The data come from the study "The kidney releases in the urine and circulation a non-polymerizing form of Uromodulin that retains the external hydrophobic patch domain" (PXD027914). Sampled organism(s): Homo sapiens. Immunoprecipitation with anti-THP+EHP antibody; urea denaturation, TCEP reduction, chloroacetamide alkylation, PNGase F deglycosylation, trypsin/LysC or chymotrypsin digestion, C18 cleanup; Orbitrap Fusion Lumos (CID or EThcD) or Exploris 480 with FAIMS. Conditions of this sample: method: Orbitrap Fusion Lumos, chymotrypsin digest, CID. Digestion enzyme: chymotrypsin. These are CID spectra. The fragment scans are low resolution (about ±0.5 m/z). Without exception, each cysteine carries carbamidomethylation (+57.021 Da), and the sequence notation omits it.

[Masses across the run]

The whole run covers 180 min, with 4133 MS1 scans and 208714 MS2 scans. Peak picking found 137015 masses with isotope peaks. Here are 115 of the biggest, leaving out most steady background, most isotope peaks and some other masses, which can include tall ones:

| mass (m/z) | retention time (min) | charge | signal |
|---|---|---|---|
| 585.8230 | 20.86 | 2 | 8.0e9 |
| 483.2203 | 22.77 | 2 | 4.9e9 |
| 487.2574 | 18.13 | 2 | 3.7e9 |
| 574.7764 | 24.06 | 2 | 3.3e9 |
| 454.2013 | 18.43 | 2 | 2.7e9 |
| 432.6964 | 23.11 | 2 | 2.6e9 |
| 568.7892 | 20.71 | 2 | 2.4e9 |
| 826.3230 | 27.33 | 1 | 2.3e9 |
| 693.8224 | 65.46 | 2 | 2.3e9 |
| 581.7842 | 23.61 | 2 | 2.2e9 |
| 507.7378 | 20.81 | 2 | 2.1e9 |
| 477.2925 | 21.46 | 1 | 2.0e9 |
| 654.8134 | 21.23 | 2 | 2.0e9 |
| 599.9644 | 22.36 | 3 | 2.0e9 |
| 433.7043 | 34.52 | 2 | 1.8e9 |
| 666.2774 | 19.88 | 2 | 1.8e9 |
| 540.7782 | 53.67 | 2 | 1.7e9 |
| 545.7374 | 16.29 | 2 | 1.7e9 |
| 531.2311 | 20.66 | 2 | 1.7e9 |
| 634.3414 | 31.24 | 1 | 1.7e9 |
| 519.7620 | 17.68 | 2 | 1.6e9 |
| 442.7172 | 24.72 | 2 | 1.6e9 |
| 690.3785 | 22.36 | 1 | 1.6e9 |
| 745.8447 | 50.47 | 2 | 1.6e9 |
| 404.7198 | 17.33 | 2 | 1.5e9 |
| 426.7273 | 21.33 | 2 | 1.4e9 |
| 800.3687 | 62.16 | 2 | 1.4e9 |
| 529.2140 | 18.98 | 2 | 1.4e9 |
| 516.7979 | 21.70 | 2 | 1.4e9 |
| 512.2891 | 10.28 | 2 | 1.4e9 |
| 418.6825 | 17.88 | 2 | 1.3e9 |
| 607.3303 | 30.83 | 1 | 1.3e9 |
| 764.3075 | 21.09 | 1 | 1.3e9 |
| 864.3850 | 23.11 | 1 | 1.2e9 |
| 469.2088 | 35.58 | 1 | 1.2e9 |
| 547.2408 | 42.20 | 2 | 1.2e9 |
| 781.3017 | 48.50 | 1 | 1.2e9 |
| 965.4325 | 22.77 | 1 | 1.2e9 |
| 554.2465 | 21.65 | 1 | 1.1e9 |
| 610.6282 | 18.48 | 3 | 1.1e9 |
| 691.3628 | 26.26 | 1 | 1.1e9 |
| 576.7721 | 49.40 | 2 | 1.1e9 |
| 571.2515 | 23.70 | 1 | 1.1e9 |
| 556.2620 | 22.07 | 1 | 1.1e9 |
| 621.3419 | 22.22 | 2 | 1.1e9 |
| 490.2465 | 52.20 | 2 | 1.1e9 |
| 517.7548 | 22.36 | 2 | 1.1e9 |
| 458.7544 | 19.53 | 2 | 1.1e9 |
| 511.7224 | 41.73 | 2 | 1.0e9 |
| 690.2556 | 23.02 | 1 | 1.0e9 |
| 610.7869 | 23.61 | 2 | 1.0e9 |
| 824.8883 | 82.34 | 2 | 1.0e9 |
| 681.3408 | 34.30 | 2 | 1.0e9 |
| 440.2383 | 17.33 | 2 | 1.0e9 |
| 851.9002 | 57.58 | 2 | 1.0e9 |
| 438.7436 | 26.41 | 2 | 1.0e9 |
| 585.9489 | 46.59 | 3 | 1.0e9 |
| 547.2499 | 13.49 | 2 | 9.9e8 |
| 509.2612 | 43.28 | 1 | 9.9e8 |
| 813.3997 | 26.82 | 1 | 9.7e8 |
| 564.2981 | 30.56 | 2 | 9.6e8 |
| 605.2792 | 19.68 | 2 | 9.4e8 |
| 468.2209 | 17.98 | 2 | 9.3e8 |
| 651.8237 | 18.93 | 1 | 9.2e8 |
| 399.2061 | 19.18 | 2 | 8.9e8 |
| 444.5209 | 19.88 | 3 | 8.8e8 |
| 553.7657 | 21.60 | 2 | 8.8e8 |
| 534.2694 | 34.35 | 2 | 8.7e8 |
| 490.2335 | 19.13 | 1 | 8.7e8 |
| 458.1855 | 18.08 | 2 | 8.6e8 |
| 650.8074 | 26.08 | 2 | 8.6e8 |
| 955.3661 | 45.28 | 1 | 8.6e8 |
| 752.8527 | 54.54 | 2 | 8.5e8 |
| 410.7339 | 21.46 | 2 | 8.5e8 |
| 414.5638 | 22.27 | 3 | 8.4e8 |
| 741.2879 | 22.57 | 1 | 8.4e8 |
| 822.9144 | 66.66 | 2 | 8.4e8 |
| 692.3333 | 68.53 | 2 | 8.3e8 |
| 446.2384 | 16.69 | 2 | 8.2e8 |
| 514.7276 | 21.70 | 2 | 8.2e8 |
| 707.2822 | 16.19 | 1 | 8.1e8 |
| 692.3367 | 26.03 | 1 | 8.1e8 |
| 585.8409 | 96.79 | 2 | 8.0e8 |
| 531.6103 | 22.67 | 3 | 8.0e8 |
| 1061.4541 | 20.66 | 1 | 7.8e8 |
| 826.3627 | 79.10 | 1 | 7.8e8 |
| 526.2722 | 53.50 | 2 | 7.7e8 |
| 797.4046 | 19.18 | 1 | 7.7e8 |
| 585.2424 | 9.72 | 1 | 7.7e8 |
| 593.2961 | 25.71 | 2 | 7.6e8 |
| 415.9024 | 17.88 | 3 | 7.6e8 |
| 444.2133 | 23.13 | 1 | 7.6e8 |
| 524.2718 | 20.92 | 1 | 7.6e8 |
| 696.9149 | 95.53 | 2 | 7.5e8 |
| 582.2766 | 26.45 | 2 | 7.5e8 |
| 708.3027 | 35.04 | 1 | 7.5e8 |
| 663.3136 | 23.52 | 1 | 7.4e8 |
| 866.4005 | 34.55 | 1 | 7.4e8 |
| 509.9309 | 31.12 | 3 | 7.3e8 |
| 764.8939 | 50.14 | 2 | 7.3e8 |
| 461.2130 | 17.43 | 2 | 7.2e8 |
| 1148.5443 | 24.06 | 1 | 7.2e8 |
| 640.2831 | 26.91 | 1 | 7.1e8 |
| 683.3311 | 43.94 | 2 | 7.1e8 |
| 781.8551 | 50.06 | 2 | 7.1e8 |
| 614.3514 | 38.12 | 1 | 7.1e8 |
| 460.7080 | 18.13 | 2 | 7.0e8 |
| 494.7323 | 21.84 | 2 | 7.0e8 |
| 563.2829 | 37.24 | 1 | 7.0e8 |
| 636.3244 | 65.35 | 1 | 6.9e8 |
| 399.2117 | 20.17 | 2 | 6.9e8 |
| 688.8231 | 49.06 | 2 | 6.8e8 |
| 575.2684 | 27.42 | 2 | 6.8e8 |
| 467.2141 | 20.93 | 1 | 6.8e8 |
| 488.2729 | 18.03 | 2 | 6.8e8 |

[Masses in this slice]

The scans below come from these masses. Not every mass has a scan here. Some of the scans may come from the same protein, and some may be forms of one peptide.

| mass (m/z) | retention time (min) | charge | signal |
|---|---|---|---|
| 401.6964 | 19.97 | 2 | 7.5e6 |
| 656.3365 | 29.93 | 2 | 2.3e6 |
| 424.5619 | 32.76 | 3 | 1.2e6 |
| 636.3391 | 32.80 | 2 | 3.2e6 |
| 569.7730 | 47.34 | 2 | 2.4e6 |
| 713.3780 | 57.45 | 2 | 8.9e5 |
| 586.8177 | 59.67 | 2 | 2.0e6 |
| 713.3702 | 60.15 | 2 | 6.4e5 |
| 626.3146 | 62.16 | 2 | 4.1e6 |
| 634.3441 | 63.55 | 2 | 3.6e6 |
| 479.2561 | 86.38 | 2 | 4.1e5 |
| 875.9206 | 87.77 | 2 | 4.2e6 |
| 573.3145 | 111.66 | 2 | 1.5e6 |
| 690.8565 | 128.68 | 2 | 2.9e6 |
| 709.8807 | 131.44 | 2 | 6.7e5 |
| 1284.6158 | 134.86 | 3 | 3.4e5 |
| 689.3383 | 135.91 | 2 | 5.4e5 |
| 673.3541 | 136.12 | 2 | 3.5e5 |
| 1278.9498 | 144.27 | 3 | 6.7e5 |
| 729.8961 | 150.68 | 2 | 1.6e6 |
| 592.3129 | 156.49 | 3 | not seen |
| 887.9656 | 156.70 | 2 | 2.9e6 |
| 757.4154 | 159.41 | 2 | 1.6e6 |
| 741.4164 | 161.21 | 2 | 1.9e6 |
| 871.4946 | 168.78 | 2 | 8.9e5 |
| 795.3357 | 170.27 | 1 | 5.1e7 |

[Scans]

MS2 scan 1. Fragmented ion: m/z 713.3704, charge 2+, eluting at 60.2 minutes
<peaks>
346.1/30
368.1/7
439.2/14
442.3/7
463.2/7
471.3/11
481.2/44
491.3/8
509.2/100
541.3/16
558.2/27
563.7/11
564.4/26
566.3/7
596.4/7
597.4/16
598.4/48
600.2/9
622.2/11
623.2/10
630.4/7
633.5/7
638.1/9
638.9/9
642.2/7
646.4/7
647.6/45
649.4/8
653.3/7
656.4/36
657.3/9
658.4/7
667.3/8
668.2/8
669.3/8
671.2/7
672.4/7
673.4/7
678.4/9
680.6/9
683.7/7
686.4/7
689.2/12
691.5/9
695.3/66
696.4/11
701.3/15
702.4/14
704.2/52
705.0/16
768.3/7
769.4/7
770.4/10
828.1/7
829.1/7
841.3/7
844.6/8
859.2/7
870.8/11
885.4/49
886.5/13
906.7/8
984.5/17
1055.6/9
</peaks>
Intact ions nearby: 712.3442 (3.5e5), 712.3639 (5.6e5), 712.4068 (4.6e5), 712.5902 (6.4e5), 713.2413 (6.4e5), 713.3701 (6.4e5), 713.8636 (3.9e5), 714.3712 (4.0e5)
Fragment ions: [(442.3, "b5"), (541.3, "b6"), (649.4, "y13++"), (656.4, "y6"), (657.3, "y6 M+1"), (695.3, "b8-H2O"), (704.2, "parent-H2O++"), (770.4, "y8 or b9"), (885.4, "y9"), (886.5, "y9 M+1"), (984.5, "y10"), (1055.6, "y11")]
Proposed peptide: GALEAVN[Deamidated]GGPEAARL (95%)
Source protein: Alpha-N-acetylglucosaminidase (NAGLU, P54802)

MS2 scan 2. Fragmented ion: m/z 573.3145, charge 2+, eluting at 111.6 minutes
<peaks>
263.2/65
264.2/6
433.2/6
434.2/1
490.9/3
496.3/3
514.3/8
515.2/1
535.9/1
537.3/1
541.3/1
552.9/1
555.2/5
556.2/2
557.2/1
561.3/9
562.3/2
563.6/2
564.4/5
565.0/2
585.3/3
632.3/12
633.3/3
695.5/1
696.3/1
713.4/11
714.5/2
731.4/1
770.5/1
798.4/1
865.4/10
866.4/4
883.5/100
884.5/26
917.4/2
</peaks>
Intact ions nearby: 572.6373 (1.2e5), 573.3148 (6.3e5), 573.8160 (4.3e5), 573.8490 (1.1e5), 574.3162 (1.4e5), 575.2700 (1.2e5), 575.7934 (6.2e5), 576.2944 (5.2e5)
Fragment ions: [(263.2, "y2"), (433.2, "y4"), (434.2, "y4 M+1"), (496.3, "b5-H2O"), (514.3, "b5"), (515.2, "b5 M+1"), (561.3, "y5"), (562.3, "y5 M+1"), (564.4, "parent-H2O++"), (585.3, "b6"), (632.3, "y6"), (633.3, "y6 M+1"), (713.4, "b7"), (714.5, "b7 M+1"), (865.4, "b9-H2O"), (883.5, "b9"), (884.5, "b9 M+1")]
Proposed peptide: LVDSVAQGIPF (99%)
Source protein: Alpha-N-acetylglucosaminidase (NAGLU, P54802)

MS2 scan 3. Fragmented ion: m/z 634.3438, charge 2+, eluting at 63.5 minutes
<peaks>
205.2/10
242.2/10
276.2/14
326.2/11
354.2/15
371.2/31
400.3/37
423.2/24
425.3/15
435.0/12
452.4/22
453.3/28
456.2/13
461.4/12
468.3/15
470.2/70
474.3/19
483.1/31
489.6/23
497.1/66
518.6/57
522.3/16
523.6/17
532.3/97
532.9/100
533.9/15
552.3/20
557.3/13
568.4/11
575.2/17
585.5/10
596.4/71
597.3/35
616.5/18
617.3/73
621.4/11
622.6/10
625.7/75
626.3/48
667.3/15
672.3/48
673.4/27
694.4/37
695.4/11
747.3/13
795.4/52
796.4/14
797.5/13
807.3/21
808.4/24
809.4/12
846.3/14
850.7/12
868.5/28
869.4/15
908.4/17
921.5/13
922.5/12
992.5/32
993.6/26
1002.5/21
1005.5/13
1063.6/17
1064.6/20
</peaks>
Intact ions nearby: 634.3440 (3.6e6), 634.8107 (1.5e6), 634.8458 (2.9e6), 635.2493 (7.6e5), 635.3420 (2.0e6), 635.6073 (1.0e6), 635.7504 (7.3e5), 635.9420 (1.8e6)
Fragment ions: [(205.2, "y1"), (276.2, "y2"), (400.3, "b3"), (532.3, "b10++"), (575.2, "y5"), (596.4, "b5"), (597.3, "b5 M+1"), (672.3, "y6"), (673.4, "y6 M+1"), (808.4, "b7"), (809.4, "b7 M+1"), (868.5, "y8"), (869.4, "y8 M+1"), (921.5, "b8"), (992.5, "b9"), (993.6, "b9 M+1"), (1063.6, "b10")]
Proposed peptide: RKDPVPDLAAW (99%)
Source protein: Alpha-N-acetylglucosaminidase (NAGLU, P54802)

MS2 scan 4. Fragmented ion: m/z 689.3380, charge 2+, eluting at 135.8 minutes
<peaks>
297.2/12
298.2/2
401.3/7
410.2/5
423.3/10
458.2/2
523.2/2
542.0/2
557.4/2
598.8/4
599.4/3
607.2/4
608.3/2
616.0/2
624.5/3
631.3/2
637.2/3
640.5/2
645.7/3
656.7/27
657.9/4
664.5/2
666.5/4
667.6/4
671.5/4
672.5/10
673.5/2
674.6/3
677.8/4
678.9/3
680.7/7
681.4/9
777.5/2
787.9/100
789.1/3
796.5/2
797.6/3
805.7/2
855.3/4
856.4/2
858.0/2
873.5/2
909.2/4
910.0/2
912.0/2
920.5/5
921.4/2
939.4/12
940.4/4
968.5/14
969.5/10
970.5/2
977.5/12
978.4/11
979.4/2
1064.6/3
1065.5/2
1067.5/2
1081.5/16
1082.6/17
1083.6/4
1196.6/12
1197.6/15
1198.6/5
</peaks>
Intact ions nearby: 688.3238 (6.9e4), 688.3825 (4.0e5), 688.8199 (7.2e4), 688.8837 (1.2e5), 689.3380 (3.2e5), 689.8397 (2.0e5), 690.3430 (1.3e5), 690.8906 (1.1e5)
Fragment ions: [(297.2, "y2"), (401.3, "b3"), (410.2, "y3"), (458.2, "b4"), (523.2, "y4"), (637.2, "y5"), (666.5, "b6-H2O"), (855.3, "b8"), (856.4, "b8 M+1"), (920.5, "y8"), (921.4, "y8 M+1"), (968.5, "b9"), (969.5, "b9 M+1"), (977.5, "y9"), (1064.6, "b10-NH3"), (1065.5, "b10-NH3 M+1"), (1081.5, "b10"), (1196.6, "b11")]
Proposed peptide: TLWGPEGNILDY (99%)
Source protein: Alpha-N-acetylglucosaminidase (NAGLU, P54802)

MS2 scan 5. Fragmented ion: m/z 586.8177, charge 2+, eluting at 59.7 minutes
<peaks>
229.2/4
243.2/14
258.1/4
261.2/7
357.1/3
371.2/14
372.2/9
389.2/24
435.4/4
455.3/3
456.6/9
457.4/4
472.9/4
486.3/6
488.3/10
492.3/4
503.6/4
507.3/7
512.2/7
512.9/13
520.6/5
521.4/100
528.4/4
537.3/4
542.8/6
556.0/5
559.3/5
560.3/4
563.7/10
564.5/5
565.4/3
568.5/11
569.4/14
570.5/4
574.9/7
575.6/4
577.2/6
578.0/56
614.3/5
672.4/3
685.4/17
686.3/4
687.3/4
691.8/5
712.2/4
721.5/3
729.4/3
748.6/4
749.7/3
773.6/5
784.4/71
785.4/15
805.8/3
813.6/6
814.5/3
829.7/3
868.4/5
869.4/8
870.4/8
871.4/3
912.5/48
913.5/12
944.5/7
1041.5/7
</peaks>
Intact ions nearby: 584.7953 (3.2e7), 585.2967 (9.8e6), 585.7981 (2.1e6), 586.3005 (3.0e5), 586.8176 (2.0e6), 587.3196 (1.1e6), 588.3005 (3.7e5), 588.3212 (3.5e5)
Fragment ions: [(229.2, "b2"), (243.2, "y2-H2O"), (261.2, "y2"), (371.2, "y3-H2O"), (389.2, "y3"), (486.3, "b4"), (488.3, "y4"), (521.4, "b9++"), (559.3, "y5"), (578.0, "parent-H2O++"), (614.3, "b5"), (685.4, "b6"), (686.3, "b6 M+1"), (784.4, "b7"), (785.4, "b7 M+1"), (912.5, "b8"), (913.5, "b8 M+1"), (944.5, "y8"), (1041.5, "b9")]
Proposed peptide: DLTRQAVQEL (99%)
Source protein: Alpha-N-acetylglucosaminidase (NAGLU, P54802)

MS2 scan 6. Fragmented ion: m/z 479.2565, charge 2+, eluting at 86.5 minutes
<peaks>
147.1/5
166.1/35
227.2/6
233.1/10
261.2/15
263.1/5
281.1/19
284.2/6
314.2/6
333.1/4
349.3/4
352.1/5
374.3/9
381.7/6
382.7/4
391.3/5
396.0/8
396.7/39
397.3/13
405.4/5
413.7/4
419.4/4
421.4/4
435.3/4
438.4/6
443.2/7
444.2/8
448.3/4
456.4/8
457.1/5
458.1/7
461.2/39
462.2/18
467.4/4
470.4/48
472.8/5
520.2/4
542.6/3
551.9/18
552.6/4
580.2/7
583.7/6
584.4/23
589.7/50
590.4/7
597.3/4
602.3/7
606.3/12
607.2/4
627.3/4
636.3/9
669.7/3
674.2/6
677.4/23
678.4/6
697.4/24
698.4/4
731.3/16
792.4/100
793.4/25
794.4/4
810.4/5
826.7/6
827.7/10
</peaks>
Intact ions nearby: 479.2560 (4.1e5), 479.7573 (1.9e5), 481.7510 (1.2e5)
Fragment ions: [(166.1, "y1"), (227.2, "b2"), (263.1, "y2-H2O"), (281.1, "y2"), (284.2, "b3"), (352.1, "y3"), (438.4, "b5"), (470.4, "parent-H2O++"), (520.2, "y5"), (606.3, "b7"), (607.2, "b7 M+1"), (674.2, "y7"), (677.4, "b8"), (678.4, "b8 M+1"), (731.3, "y8"), (792.4, "b9"), (793.4, "b9 M+1")]
Proposed peptide: LLGPGPAADF (99%)
Source protein: Alpha-N-acetylglucosaminidase (NAGLU, P54802)

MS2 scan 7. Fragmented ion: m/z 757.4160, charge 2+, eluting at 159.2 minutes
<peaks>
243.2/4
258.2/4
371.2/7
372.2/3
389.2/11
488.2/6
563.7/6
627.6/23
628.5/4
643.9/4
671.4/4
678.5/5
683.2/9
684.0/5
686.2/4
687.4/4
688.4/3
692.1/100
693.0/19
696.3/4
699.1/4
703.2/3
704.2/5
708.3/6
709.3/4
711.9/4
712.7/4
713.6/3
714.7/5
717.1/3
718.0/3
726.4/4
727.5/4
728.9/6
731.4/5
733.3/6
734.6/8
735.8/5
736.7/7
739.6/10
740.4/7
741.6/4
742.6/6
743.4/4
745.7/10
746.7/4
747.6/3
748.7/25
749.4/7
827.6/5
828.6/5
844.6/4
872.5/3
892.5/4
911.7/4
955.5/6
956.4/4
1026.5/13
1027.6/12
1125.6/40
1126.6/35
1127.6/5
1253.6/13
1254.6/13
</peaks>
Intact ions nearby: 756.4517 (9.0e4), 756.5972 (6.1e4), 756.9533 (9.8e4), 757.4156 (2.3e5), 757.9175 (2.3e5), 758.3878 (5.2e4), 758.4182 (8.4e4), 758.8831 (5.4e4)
Against scan 5, the neutral mass is about 341.20 Da heavier. Recurring here: that scan's y3 and y4. Moved by the same mass: that scan's b4 to 827.6 (b7 here), b5 to 955.5 (b8 here), b6 to 1026.5 (b9 here), b7 to 1125.6 (b10 here), b8 to 1253.6 (b11 here).
Fragment ions: [(243.2, "y2-H2O"), (371.2, "y3-H2O"), (389.2, "y3"), (488.2, "y4"), (627.6, "b11++"), (671.4, "b6"), (692.1, "b12++"), (748.7, "parent-H2O++"), (827.6, "b7"), (955.5, "b8"), (956.4, "b8 M+1"), (1026.5, "b9"), (1125.6, "b10"), (1126.6, "b10 M+1"), (1253.6, "b11"), (1254.6, "b11 M+1")]
Proposed peptide: DLLDLTRQAVQEL (98%)
Source protein: Alpha-N-acetylglucosaminidase (NAGLU, P54802)

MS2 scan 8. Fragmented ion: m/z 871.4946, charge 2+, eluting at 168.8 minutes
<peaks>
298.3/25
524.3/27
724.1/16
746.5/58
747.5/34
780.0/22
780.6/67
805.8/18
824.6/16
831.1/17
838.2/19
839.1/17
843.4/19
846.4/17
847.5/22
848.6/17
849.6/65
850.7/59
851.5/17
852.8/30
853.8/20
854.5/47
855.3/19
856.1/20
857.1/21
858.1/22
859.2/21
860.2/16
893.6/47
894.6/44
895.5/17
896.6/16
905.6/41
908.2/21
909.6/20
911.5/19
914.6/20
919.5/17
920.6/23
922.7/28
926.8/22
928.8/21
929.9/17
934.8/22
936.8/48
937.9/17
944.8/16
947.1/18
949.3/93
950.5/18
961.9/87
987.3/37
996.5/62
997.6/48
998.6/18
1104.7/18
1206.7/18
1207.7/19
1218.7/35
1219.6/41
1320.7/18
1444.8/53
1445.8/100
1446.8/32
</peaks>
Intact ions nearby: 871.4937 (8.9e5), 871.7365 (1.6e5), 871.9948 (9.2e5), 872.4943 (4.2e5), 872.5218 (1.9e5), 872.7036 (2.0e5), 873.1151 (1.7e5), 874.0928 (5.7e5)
Fragment ions: [(298.3, "b3"), (524.3, "b5"), (746.5, "y7"), (747.5, "y7 M+1"), (849.6, "b8"), (893.6, "y8"), (996.5, "b9"), (997.6, "b9 M+1"), (1206.7, "b11"), (1218.7, "y11"), (1444.8, "y13")]
Proposed peptide: LLAPEDPIFPIIGSLF (90%)
Source protein: Alpha-N-acetylglucosaminidase (NAGLU, P54802)

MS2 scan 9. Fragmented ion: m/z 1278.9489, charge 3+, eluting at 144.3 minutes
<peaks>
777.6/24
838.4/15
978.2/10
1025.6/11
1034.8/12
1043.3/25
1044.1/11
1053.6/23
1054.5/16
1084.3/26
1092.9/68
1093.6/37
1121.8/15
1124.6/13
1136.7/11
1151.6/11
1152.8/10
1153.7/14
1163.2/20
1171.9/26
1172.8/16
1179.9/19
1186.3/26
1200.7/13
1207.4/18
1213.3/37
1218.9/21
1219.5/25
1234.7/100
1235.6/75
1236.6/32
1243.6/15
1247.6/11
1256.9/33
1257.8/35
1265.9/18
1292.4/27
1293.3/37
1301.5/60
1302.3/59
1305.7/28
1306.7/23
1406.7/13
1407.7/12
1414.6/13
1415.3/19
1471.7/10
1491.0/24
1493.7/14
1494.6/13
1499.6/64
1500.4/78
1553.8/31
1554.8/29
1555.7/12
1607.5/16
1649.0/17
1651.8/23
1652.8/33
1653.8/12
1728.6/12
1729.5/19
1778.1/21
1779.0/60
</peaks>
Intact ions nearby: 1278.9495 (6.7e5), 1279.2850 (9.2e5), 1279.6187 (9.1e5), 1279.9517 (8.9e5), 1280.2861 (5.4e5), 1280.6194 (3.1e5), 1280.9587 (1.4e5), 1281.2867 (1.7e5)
Fragment ions: [(838.4, "y7"), (1043.3, "b21++"), (1092.9, "b22++"), (1171.9, "b24++"), (1234.7, "y11"), (1235.6, "y11 M+1"), (1256.9, "b26-H2O++"), (1265.9, "b26++"), (1292.4, "b27-H2O++"), (1301.5, "b27++"), (1305.7, "y12"), (1306.7, "y12 M+1"), (1414.6, "b29++"), (1493.7, "y14"), (1494.6, "y14 M+1"), (1499.6, "b31++"), (1651.8, "y16 or b17"), (1728.6, "b35++"), (1778.1, "b36++")]
Proposed peptide: GALEAVN[Deamidated]GGPEAARLFPNSTMVGTGMAPEGISQNEVVY (75%); alternatively GALEAVNGGPEAARLFPN[Deamidated]STMVGTGMAPEGISQNEVVY (10%)
The fragments leave the site open.
Source protein: Alpha-N-acetylglucosaminidase (NAGLU, P54802)

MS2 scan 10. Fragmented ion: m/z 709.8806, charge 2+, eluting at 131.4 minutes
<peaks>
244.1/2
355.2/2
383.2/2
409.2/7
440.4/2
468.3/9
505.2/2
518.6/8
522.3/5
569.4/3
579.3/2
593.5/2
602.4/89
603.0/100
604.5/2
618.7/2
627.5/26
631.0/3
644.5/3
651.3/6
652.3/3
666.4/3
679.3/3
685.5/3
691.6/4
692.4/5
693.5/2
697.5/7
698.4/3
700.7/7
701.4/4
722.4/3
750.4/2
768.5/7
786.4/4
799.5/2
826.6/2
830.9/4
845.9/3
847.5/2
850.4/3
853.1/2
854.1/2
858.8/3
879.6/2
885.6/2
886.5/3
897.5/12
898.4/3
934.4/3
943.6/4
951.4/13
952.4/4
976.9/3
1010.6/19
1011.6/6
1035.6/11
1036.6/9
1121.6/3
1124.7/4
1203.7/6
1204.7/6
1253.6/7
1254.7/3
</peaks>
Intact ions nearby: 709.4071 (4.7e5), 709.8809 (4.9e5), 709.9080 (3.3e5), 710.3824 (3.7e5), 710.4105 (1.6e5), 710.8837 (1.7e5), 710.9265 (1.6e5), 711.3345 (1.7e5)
Fragment ions: [(355.2, "b4"), (409.2, "y3"), (440.4, "a5"), (468.3, "b5"), (505.2, "y4-NH3"), (522.3, "y4"), (569.4, "b6"), (651.3, "y5"), (652.3, "y5 M+1"), (697.5, "b7"), (698.4, "b7 M+1"), (722.4, "y6"), (750.4, "b8-H2O"), (768.5, "b8"), (850.4, "y7"), (879.6, "b9-H2O"), (897.5, "b9"), (898.4, "b9 M+1"), (934.4, "y8-NH3"), (951.4, "y8"), (952.4, "y8 M+1"), (1010.6, "b10"), (1011.6, "b10 M+1"), (1121.6, "y10"), (1124.7, "b11"), (1253.6, "b12"), (1254.7, "b12 M+1")]
Proposed peptide: LALGLTQAEINEF (99%)
Source protein: Alpha-N-acetylglucosaminidase (NAGLU, P54802)

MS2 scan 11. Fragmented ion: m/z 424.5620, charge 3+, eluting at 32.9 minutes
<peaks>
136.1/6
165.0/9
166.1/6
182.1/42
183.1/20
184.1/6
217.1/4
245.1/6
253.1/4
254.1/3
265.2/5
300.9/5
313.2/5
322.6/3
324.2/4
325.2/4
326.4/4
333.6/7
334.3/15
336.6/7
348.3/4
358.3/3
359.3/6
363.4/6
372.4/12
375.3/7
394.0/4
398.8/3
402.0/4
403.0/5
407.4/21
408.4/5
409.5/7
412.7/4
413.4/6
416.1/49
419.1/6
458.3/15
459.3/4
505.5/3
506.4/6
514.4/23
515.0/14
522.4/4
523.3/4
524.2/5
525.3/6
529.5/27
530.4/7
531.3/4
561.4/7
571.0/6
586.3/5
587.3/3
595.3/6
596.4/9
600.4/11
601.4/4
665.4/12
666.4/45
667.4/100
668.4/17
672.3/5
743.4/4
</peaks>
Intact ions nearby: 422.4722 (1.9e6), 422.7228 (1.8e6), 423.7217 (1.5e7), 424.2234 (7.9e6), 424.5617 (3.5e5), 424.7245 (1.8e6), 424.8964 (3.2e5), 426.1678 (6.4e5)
Fragment ions: [(245.1, "b2"), (359.3, "y3"), (372.4, "b7++"), (407.4, "b8++"), (458.3, "y4"), (459.3, "y4 M+1"), (514.4, "y10++"), (529.5, "y5"), (530.4, "y5 M+1"), (600.4, "y6"), (672.3, "b6"), (743.4, "b7")]
Proposed peptide: DEAREAAAVRAL (99%)
Source protein: Alpha-N-acetylglucosaminidase (NAGLU, P54802)

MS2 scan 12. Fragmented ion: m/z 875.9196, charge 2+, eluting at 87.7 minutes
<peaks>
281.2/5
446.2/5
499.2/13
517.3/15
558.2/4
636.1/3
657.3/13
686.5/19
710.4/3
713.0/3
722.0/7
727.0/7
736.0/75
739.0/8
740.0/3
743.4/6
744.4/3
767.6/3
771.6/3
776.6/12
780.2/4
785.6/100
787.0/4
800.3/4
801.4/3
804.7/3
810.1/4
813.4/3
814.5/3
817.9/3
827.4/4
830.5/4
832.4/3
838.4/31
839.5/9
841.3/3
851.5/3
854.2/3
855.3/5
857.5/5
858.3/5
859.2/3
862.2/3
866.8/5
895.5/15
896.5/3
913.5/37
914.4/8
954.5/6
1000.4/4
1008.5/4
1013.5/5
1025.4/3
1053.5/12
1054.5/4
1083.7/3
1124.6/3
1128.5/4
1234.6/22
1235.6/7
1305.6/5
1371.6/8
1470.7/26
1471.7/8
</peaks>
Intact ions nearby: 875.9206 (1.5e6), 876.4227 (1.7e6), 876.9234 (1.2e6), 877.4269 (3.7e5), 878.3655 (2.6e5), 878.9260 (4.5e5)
Fragment ions: [(281.2, "y2"), (446.2, "b5"), (499.2, "b6-H2O"), (517.3, "b6"), (743.4, "b8"), (744.4, "b8 M+1"), (800.3, "b9"), (838.4, "y7"), (839.5, "y7 M+1"), (895.5, "b10-H2O"), (896.5, "b10-H2O M+1"), (913.5, "b10"), (914.4, "b10 M+1"), (1000.4, "b11"), (1008.5, "y9"), (1128.5, "b12"), (1234.6, "y11"), (1235.6, "y11 M+1"), (1305.6, "y12"), (1371.6, "b14"), (1470.7, "b15"), (1471.7, "b15 M+1")]
Proposed peptide: VGTGMAPEGISQNEVVY (99%)
Source protein: Alpha-N-acetylglucosaminidase (NAGLU, P54802)

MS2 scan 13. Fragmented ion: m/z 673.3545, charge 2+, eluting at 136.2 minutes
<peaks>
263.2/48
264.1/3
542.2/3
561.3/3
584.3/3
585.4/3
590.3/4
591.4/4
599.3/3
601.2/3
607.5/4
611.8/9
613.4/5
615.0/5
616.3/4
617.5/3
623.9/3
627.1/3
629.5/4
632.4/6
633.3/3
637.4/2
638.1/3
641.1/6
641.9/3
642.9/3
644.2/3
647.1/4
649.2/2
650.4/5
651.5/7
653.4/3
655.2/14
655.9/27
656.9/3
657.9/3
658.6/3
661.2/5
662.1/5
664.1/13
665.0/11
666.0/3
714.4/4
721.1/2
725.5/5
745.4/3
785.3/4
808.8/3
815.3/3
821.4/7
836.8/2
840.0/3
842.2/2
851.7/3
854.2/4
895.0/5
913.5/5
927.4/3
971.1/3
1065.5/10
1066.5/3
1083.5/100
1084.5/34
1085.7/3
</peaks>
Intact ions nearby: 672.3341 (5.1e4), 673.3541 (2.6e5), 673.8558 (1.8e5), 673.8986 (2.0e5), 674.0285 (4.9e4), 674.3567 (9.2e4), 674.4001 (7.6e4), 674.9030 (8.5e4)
Against scan 2, this peptide measures about 200.08 Da heavier. Shared peaks include that scan's y2, y5 and y6. Moved by the same mass: that scan's b6 to 785.3 (b8 here), b7 to 913.5 (b9 here), b9 to 1083.5 (b11 here).
Fragment ions: [(263.2, "y2"), (561.3, "y5"), (632.4, "y6"), (633.3, "y6 M+1"), (664.1, "parent-H2O++"), (785.3, "b8"), (913.5, "b9"), (1065.5, "b11-H2O"), (1083.5, "b11"), (1084.5, "b11 M+1")]
Proposed peptide: EALVDSVAQGIPF (90%)
Source protein: Alpha-N-acetylglucosaminidase (NAGLU, P54802)

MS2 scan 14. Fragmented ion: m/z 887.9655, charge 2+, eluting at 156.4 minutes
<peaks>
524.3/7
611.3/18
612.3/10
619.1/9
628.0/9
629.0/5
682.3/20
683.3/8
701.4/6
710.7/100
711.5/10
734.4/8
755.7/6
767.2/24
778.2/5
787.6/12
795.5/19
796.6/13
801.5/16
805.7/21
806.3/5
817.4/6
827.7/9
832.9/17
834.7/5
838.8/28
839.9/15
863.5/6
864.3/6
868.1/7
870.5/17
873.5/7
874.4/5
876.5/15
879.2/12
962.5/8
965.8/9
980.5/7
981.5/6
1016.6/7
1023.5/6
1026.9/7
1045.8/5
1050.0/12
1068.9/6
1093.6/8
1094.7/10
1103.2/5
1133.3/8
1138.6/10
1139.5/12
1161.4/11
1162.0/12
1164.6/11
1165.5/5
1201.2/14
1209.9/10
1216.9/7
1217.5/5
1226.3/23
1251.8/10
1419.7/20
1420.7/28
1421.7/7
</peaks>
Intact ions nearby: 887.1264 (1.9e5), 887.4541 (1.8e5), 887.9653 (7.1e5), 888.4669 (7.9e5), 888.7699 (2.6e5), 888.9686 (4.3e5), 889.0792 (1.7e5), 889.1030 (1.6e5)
Fragment ions: [(611.3, "y5"), (612.3, "y5 M+1"), (682.3, "y6"), (683.3, "y6 M+1"), (710.7, "y13++"), (734.4, "b7-H2O"), (767.2, "y14++"), (795.5, "y7"), (805.7, "b15++"), (863.5, "b8-H2O"), (879.2, "parent-H2O++"), (962.5, "b9-H2O"), (980.5, "b9"), (1023.5, "y9"), (1093.6, "b10"), (1138.6, "y10"), (1164.6, "b11"), (1165.5, "b11 M+1"), (1419.7, "y13")]
Proposed peptide: ELLPALDEVLASDSRF (99%)
Source protein: Alpha-N-acetylglucosaminidase (NAGLU, P54802)

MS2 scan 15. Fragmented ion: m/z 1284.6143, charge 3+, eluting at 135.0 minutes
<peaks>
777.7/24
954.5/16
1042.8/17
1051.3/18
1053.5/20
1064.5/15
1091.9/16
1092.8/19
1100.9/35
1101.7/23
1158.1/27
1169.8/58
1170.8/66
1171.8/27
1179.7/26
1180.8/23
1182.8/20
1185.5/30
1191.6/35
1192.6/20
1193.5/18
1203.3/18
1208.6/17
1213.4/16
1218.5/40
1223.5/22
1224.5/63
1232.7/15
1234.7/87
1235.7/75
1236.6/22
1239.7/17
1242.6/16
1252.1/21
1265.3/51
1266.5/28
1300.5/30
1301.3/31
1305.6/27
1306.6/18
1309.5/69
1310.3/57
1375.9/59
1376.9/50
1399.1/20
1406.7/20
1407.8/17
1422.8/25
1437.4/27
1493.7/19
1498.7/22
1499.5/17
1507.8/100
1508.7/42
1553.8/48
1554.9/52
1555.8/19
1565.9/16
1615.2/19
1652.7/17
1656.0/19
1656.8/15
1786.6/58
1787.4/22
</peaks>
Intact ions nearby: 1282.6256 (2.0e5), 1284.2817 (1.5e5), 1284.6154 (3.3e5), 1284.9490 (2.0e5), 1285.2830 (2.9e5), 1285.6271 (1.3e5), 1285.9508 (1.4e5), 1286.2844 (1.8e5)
Fragment ions: [(1042.8, "b21-H2O++"), (1100.9, "b22++"), (1208.6, "b25++"), (1234.7, "y11"), (1235.7, "y11 M+1"), (1265.3, "b26-H2O++"), (1305.6, "y12"), (1306.6, "y12 M+1"), (1309.5, "b27++"), (1422.8, "b29++"), (1493.7, "y14"), (1498.7, "b31-H2O++"), (1507.8, "b31++"), (1554.9, "b16"), (1555.8, "b16 M+1"), (1615.2, "b33++"), (1786.6, "b36++")]
Proposed peptide: GALEAVN[Deamidated]GGPEAARLFPN[Deamidated]STM[Oxidation]VGTGMAPEGISQNEVVY (35%); alternatively GALEAVN[Deamidated]GGPEAARLFPN[Deamidated]STMVGTGM[Oxidation]APEGISQNEVVY (15%)
The fragments leave the site open.
Source protein: Alpha-N-acetylglucosaminidase (NAGLU, P54802), if the peptide is right

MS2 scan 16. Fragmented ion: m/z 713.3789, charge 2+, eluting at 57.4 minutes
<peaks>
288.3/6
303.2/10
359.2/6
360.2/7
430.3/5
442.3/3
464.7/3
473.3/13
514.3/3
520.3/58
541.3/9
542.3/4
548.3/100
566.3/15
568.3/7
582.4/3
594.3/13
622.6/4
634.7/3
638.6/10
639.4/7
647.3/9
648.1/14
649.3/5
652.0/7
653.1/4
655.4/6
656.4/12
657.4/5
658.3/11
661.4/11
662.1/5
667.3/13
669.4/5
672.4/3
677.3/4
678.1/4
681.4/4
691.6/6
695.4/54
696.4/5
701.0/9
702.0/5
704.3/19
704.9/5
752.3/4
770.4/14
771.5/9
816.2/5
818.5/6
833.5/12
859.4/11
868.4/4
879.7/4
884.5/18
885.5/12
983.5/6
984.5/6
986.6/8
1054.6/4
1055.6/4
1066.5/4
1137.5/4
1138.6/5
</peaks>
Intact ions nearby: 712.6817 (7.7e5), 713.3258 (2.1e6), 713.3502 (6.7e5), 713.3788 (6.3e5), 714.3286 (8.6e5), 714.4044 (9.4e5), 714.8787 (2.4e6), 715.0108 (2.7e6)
Fragment ions: [(288.3, "y2"), (359.2, "y3"), (430.3, "y4"), (442.3, "b5"), (541.3, "b6"), (647.3, "b14++"), (655.4, "b7"), (656.4, "y6"), (657.4, "y6 M+1"), (695.4, "b8-NH3 or y7-H2O"), (770.4, "y8"), (884.5, "y9"), (885.5, "y9 M+1"), (983.5, "y10"), (1054.6, "y11"), (1055.6, "y11 M+1"), (1066.5, "b12"), (1137.5, "b13")]
Proposed peptide: GALEAVNGGPEAARL at M+1 (99%)
Source protein: Alpha-N-acetylglucosaminidase (NAGLU, P54802)

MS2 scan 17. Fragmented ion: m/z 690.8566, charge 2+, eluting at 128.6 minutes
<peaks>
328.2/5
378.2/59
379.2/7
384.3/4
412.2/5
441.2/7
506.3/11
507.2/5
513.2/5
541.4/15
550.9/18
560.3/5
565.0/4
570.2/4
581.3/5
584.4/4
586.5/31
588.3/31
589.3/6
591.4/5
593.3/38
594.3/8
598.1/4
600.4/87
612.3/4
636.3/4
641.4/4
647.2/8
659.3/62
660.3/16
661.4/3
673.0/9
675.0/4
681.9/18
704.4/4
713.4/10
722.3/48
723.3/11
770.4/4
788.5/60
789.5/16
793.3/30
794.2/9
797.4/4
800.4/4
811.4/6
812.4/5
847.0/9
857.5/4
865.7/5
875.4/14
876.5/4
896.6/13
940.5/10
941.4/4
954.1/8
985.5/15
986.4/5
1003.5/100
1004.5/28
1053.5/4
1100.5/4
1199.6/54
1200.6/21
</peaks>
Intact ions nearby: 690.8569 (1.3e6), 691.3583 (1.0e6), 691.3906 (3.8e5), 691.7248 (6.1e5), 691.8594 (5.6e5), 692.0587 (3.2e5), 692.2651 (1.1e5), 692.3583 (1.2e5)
Fragment ions: [(328.2, "b3"), (378.2, "y3"), (379.2, "y3 M+1"), (441.2, "b4"), (506.3, "y4"), (507.2, "y4 M+1"), (560.3, "a5"), (588.3, "b5"), (589.3, "b5 M+1"), (593.3, "y5"), (594.3, "y5 M+1"), (641.4, "b6-H2O"), (659.3, "b6"), (660.3, "b6 M+1"), (681.9, "parent-H2O++"), (704.4, "y6-H2O"), (722.3, "y6"), (723.3, "y6 M+1"), (770.4, "b7-H2O"), (788.5, "b7"), (789.5, "b7 M+1"), (793.3, "y7"), (794.2, "y7 M+1"), (857.5, "b8-H2O"), (875.4, "b8"), (876.5, "b8 M+1"), (940.5, "y8"), (941.4, "y8 M+1"), (985.5, "b9-H2O"), (1003.5, "b9"), (1004.5, "b9 M+1"), (1053.5, "y9"), (1100.5, "b10"), (1199.6, "b11"), (1200.6, "b11 M+1")]
Proposed peptide: VLDLFAESQPVY (99%)
Source protein: Alpha-N-acetylglucosaminidase (NAGLU, P54802)

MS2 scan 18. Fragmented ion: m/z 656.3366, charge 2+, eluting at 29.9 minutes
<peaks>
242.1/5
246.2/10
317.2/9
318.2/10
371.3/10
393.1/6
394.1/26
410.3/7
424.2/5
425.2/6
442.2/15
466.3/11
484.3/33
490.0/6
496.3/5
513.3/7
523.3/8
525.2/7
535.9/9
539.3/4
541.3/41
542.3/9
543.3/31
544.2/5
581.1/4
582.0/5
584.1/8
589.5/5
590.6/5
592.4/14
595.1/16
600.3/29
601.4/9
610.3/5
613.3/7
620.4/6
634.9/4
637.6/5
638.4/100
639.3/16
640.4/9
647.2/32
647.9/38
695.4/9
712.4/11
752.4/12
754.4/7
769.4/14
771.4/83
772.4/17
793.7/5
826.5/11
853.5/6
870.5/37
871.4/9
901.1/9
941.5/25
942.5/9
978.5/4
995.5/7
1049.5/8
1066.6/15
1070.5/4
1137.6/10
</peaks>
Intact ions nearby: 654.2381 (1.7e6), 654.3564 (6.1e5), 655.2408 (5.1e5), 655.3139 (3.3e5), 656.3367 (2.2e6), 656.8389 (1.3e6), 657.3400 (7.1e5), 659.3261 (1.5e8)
Compared with scan 1, this peptide measures about 114.07 Da lighter. Recurring here: scan 1's b5 and b6. Moved by the same mass, divided by the ion's charge: that scan's y9 to 771.4 (y8 here), y10 to 870.5 (y9 here), y11 to 941.5 (y10 here), y13++ to 592.4 (y12++ here).
Fragment ions: [(242.1, "b3"), (246.2, "y2"), (317.2, "y3"), (371.3, "b4"), (424.2, "b5-H2O"), (425.2, "b5-NH3"), (442.2, "b5"), (513.3, "a6"), (523.3, "b6-H2O"), (535.9, "y11++"), (541.3, "b6"), (542.3, "b6 M+1"), (543.3, "y5"), (544.2, "y5 M+1"), (592.4, "y12++"), (600.3, "y6"), (601.4, "y6 M+1"), (647.2, "parent-H2O++"), (695.4, "b8-NH3"), (712.4, "b8"), (752.4, "b9-NH3"), (754.4, "y8-NH3"), (769.4, "b9"), (771.4, "y8"), (772.4, "y8 M+1"), (853.5, "y9-NH3"), (870.5, "y9"), (871.4, "y9 M+1"), (941.5, "y10"), (942.5, "y10 M+1"), (978.5, "b11-NH3"), (995.5, "b11"), (1049.5, "b12-NH3"), (1066.6, "b12"), (1070.5, "y11"), (1137.6, "b13")]
Proposed peptide: GALEAVNGGPEAAR (99%)
Source protein: Alpha-N-acetylglucosaminidase (NAGLU, P54802)

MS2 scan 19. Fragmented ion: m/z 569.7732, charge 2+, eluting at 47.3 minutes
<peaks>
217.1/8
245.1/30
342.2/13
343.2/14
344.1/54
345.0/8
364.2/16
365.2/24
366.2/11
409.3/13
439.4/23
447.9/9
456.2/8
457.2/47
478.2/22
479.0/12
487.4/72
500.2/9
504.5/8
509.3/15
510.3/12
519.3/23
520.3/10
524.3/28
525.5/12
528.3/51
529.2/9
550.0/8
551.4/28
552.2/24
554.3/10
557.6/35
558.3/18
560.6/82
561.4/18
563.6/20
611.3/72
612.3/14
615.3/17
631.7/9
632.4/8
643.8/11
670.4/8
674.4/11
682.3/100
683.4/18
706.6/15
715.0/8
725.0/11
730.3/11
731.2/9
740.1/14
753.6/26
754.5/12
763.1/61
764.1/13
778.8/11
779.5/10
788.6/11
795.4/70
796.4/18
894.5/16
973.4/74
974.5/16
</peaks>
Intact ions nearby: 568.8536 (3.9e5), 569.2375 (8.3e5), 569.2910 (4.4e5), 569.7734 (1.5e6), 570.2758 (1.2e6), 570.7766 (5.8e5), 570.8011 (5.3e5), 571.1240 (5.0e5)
Compared with scan 14, the neutral mass is about 636.38 Da lighter. Recurring here: that scan's y5, y6 and y7. Shifted by that mass, divided by the ion's charge: that scan's b9 to 344.1 (b3 here), b10 to 457.2 (b4 here), b11 to 528.3 (b5 here), b15++ to 487.4 (b9++ here).
Fragment ions: [(217.1, "a2"), (245.1, "b2"), (344.1, "b3"), (409.3, "y3"), (447.9, "y8++"), (457.2, "b4"), (487.4, "b9++"), (524.3, "y4"), (528.3, "b5"), (529.2, "b5 M+1"), (560.6, "parent-H2O++"), (611.3, "y5"), (612.3, "y5 M+1"), (615.3, "b6"), (682.3, "y6"), (683.4, "y6 M+1"), (730.3, "b7"), (795.4, "y7"), (796.4, "y7 M+1"), (894.5, "y8"), (973.4, "b9"), (974.5, "b9 M+1")]
Proposed peptide: DEVLASDSRF (99%)
Source protein: Alpha-N-acetylglucosaminidase (NAGLU, P54802)

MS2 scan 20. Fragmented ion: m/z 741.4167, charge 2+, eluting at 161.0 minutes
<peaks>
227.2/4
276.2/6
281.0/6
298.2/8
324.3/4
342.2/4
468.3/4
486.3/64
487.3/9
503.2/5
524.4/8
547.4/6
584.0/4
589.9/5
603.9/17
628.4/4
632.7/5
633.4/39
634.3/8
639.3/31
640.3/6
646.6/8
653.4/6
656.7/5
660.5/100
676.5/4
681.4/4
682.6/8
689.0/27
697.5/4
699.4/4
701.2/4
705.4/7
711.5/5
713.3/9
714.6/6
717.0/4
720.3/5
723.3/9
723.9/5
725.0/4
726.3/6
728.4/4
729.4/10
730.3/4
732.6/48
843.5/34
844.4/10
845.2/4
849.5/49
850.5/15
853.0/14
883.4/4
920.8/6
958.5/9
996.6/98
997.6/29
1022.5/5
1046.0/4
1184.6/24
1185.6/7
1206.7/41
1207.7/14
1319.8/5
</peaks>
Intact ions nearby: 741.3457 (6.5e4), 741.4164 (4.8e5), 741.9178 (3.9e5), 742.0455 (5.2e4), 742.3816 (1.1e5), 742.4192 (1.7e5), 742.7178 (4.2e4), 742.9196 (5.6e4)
Against scan 8, this peptide measures about 260.16 Da lighter. Shared peaks include scan 8's b3, b5, b8, b9 and b11. Shifted by that mass: scan 8's y7 to 486.3 (y5 here), y8 to 633.4 (y6 here), y11 to 958.5 (y9 here), y13 to 1184.6 (y11 here).
Fragment ions: [(227.2, "b2"), (276.2, "y3"), (298.2, "b3"), (468.3, "y5-H2O"), (486.3, "y5"), (487.3, "y5 M+1"), (524.4, "b5"), (633.4, "y6"), (634.3, "y6 M+1"), (639.3, "b6"), (640.3, "b6 M+1"), (728.4, "y7-H2O"), (732.6, "parent-H2O++"), (843.5, "y8"), (844.4, "y8 M+1"), (849.5, "b8"), (850.5, "b8 M+1"), (958.5, "y9"), (996.6, "b9"), (997.6, "b9 M+1"), (1184.6, "y11"), (1185.6, "y11 M+1"), (1206.7, "b11"), (1207.7, "b11 M+1"), (1319.8, "b12")]
Proposed peptide: LLAPEDPIFPIIGS (99%)
Source protein: Alpha-N-acetylglucosaminidase (NAGLU, P54802)

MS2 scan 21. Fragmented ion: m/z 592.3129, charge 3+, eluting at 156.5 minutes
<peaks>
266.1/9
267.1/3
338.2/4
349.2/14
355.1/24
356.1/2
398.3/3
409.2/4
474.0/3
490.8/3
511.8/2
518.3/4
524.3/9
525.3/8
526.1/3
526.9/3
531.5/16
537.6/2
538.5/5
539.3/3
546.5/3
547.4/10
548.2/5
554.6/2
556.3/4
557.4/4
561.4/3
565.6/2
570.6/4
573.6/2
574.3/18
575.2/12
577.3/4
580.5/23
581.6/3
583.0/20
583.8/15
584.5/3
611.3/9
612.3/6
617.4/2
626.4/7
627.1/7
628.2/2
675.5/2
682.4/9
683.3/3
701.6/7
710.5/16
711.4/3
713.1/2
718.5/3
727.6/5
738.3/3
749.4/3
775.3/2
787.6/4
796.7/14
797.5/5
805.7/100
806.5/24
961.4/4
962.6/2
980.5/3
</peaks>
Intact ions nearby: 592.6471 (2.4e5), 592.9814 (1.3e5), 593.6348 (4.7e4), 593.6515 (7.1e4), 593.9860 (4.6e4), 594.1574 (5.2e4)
The same neutral mass as scan 14, at another charge and at about the same time. The peaks in common include scan 14's b9, b15++, y5, y6 and y13++.
Fragment ions: [(409.2, "y3"), (524.3, "y4 or b5"), (547.4, "b10++"), (583.0, "b11++"), (611.3, "y5"), (682.4, "y6"), (683.3, "y6 M+1"), (710.5, "y13++"), (796.7, "b15-H2O++"), (805.7, "b15++"), (980.5, "b9")]
Proposed peptide: ELLPALDEVLASDSRF (99%)
Source protein: Alpha-N-acetylglucosaminidase (NAGLU, P54802)

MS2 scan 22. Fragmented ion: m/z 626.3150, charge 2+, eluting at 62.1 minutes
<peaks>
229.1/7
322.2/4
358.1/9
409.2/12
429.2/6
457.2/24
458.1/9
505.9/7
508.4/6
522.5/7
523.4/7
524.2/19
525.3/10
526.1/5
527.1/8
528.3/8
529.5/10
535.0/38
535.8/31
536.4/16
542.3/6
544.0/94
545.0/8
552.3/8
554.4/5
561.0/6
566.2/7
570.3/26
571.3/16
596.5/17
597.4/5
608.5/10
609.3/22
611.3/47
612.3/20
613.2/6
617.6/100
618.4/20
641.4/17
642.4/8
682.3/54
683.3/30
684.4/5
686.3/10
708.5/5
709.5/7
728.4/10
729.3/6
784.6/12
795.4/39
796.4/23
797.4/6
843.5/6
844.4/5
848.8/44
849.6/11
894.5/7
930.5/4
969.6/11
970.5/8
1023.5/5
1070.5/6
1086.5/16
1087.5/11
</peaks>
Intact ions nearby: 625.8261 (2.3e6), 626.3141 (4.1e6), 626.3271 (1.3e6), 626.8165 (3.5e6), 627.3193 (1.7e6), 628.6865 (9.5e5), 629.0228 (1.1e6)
Relative to scan 19, the neutral mass is about 113.08 Da heavier. Shared peaks include that scan's y3, y4, y5, y6, y7 and y8. Shifted by that mass: that scan's b2 to 358.1 (b3 here), b3 to 457.2 (b4 here), b4 to 570.3 (b5 here), b5 to 641.4 (b6 here), b6 to 728.4 (b7 here).
Fragment ions: [(229.1, "b2"), (322.2, "y2"), (358.1, "b3"), (409.2, "y3"), (429.2, "a4"), (457.2, "b4"), (458.1, "b4 M+1"), (524.2, "y4"), (542.3, "a5"), (544.0, "b10++"), (552.3, "b5-H2O"), (570.3, "b5"), (611.3, "y5"), (612.3, "y5 M+1"), (617.6, "parent-H2O++"), (641.4, "b6"), (642.4, "b6 M+1"), (682.3, "y6"), (683.3, "y6 M+1"), (728.4, "b7"), (729.3, "b7 M+1"), (795.4, "y7"), (796.4, "y7 M+1"), (843.5, "b8"), (894.5, "y8"), (930.5, "b9"), (1023.5, "y9"), (1086.5, "b10"), (1087.5, "b10 M+1")]
Proposed peptide: LDEVLASDSRF (99%)
Source protein: Alpha-N-acetylglucosaminidase (NAGLU, P54802)

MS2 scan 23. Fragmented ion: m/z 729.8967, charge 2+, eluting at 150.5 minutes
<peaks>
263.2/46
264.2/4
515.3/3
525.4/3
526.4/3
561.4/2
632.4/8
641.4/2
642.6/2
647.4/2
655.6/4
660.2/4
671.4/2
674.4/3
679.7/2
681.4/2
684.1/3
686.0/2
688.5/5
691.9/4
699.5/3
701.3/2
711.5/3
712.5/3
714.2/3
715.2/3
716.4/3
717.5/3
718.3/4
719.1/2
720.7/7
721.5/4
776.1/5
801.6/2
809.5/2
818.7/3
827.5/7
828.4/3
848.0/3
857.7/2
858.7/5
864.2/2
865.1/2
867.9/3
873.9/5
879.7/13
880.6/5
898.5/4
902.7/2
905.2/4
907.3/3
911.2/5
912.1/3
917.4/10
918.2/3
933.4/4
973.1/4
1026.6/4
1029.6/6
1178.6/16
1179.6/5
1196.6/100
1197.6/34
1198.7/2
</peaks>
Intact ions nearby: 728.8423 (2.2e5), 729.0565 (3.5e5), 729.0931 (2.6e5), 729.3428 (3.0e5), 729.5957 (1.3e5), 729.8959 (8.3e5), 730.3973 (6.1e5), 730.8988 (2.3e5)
Against scan 13, the neutral mass is about 113.08 Da heavier. Recurring here: scan 13's y2, y5 and y6. Moved by the same mass: scan 13's b8 to 898.5 (b9 here), b9 to 1026.6 (b10 here), b11 to 1196.6 (b12 here).
Fragment ions: [(263.2, "y2"), (561.4, "y5"), (632.4, "y6"), (641.4, "b6"), (809.5, "b8-H2O"), (827.5, "b8"), (828.4, "b8 M+1"), (898.5, "b9"), (933.4, "y9"), (1026.6, "b10"), (1178.6, "b12-H2O"), (1196.6, "b12"), (1197.6, "b12 M+1")]
Proposed peptide: LEALVDSVAQGIPF (90%)
Source protein: Alpha-N-acetylglucosaminidase (NAGLU, P54802)

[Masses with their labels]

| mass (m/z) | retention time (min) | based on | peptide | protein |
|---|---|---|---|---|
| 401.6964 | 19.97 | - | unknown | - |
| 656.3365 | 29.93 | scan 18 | GALEAVNGGPEAAR | NAGLU |
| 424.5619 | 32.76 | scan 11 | DEAREAAAVRAL | NAGLU |
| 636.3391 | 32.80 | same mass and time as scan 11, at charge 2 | DEAREAAAVRAL | NAGLU |
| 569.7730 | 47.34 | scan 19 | DEVLASDSRF | NAGLU |
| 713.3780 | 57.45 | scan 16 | GALEAVNGGPEAARL at M+1 | NAGLU |
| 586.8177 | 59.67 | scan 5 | DLTRQAVQEL | NAGLU |
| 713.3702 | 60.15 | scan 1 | GALEAVN[Deamidated]GGPEAARL | NAGLU |
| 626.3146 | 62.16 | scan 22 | LDEVLASDSRF | NAGLU |
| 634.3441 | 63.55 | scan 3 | RKDPVPDLAAW | NAGLU |
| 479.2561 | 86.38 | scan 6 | LLGPGPAADF | NAGLU |
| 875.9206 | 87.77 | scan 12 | VGTGMAPEGISQNEVVY | NAGLU |
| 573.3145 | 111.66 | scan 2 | LVDSVAQGIPF | NAGLU |
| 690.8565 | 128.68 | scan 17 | VLDLFAESQPVY | NAGLU |
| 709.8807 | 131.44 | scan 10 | LALGLTQAEINEF | NAGLU |
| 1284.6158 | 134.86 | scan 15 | GALEAVN[Deamidated]GGPEAARLFPN[Deamidated]STM[Oxidation]VGTGMAPEGISQNEVVY (only a guess) | NAGLU, if the peptide is right |
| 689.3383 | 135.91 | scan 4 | TLWGPEGNILDY | NAGLU |
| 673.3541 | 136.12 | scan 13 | EALVDSVAQGIPF | NAGLU |
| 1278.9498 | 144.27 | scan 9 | GALEAVN[Deamidated]GGPEAARLFPNSTMVGTGMAPEGISQNEVVY (site uncertain) | NAGLU |
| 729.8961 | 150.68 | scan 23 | LEALVDSVAQGIPF | NAGLU |
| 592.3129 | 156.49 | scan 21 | ELLPALDEVLASDSRF | NAGLU |
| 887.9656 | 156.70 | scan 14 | ELLPALDEVLASDSRF | NAGLU |
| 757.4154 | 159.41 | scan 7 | DLLDLTRQAVQEL | NAGLU |
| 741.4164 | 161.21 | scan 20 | LLAPEDPIFPIIGS | NAGLU |
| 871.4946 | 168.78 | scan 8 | LLAPEDPIFPIIGSLF | NAGLU |
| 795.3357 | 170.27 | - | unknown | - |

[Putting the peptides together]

- Scans 1, 2, 3, 4, 5, 6, 7, 8, 9, 10, 11, 12, 13, 14, 16, 17, 18, 19, 20, 21, 22 and 23: 20 peptides of Alpha-N-acetylglucosaminidase (NAGLU, P54802). These scans cover residues 24-35, 39-48, 180-192, 280-295, 380-391, 418-455, 464-474, 559-571, 601-616, 647-658 and 679-692 of its 743 residues. Scan 15 may belong here too.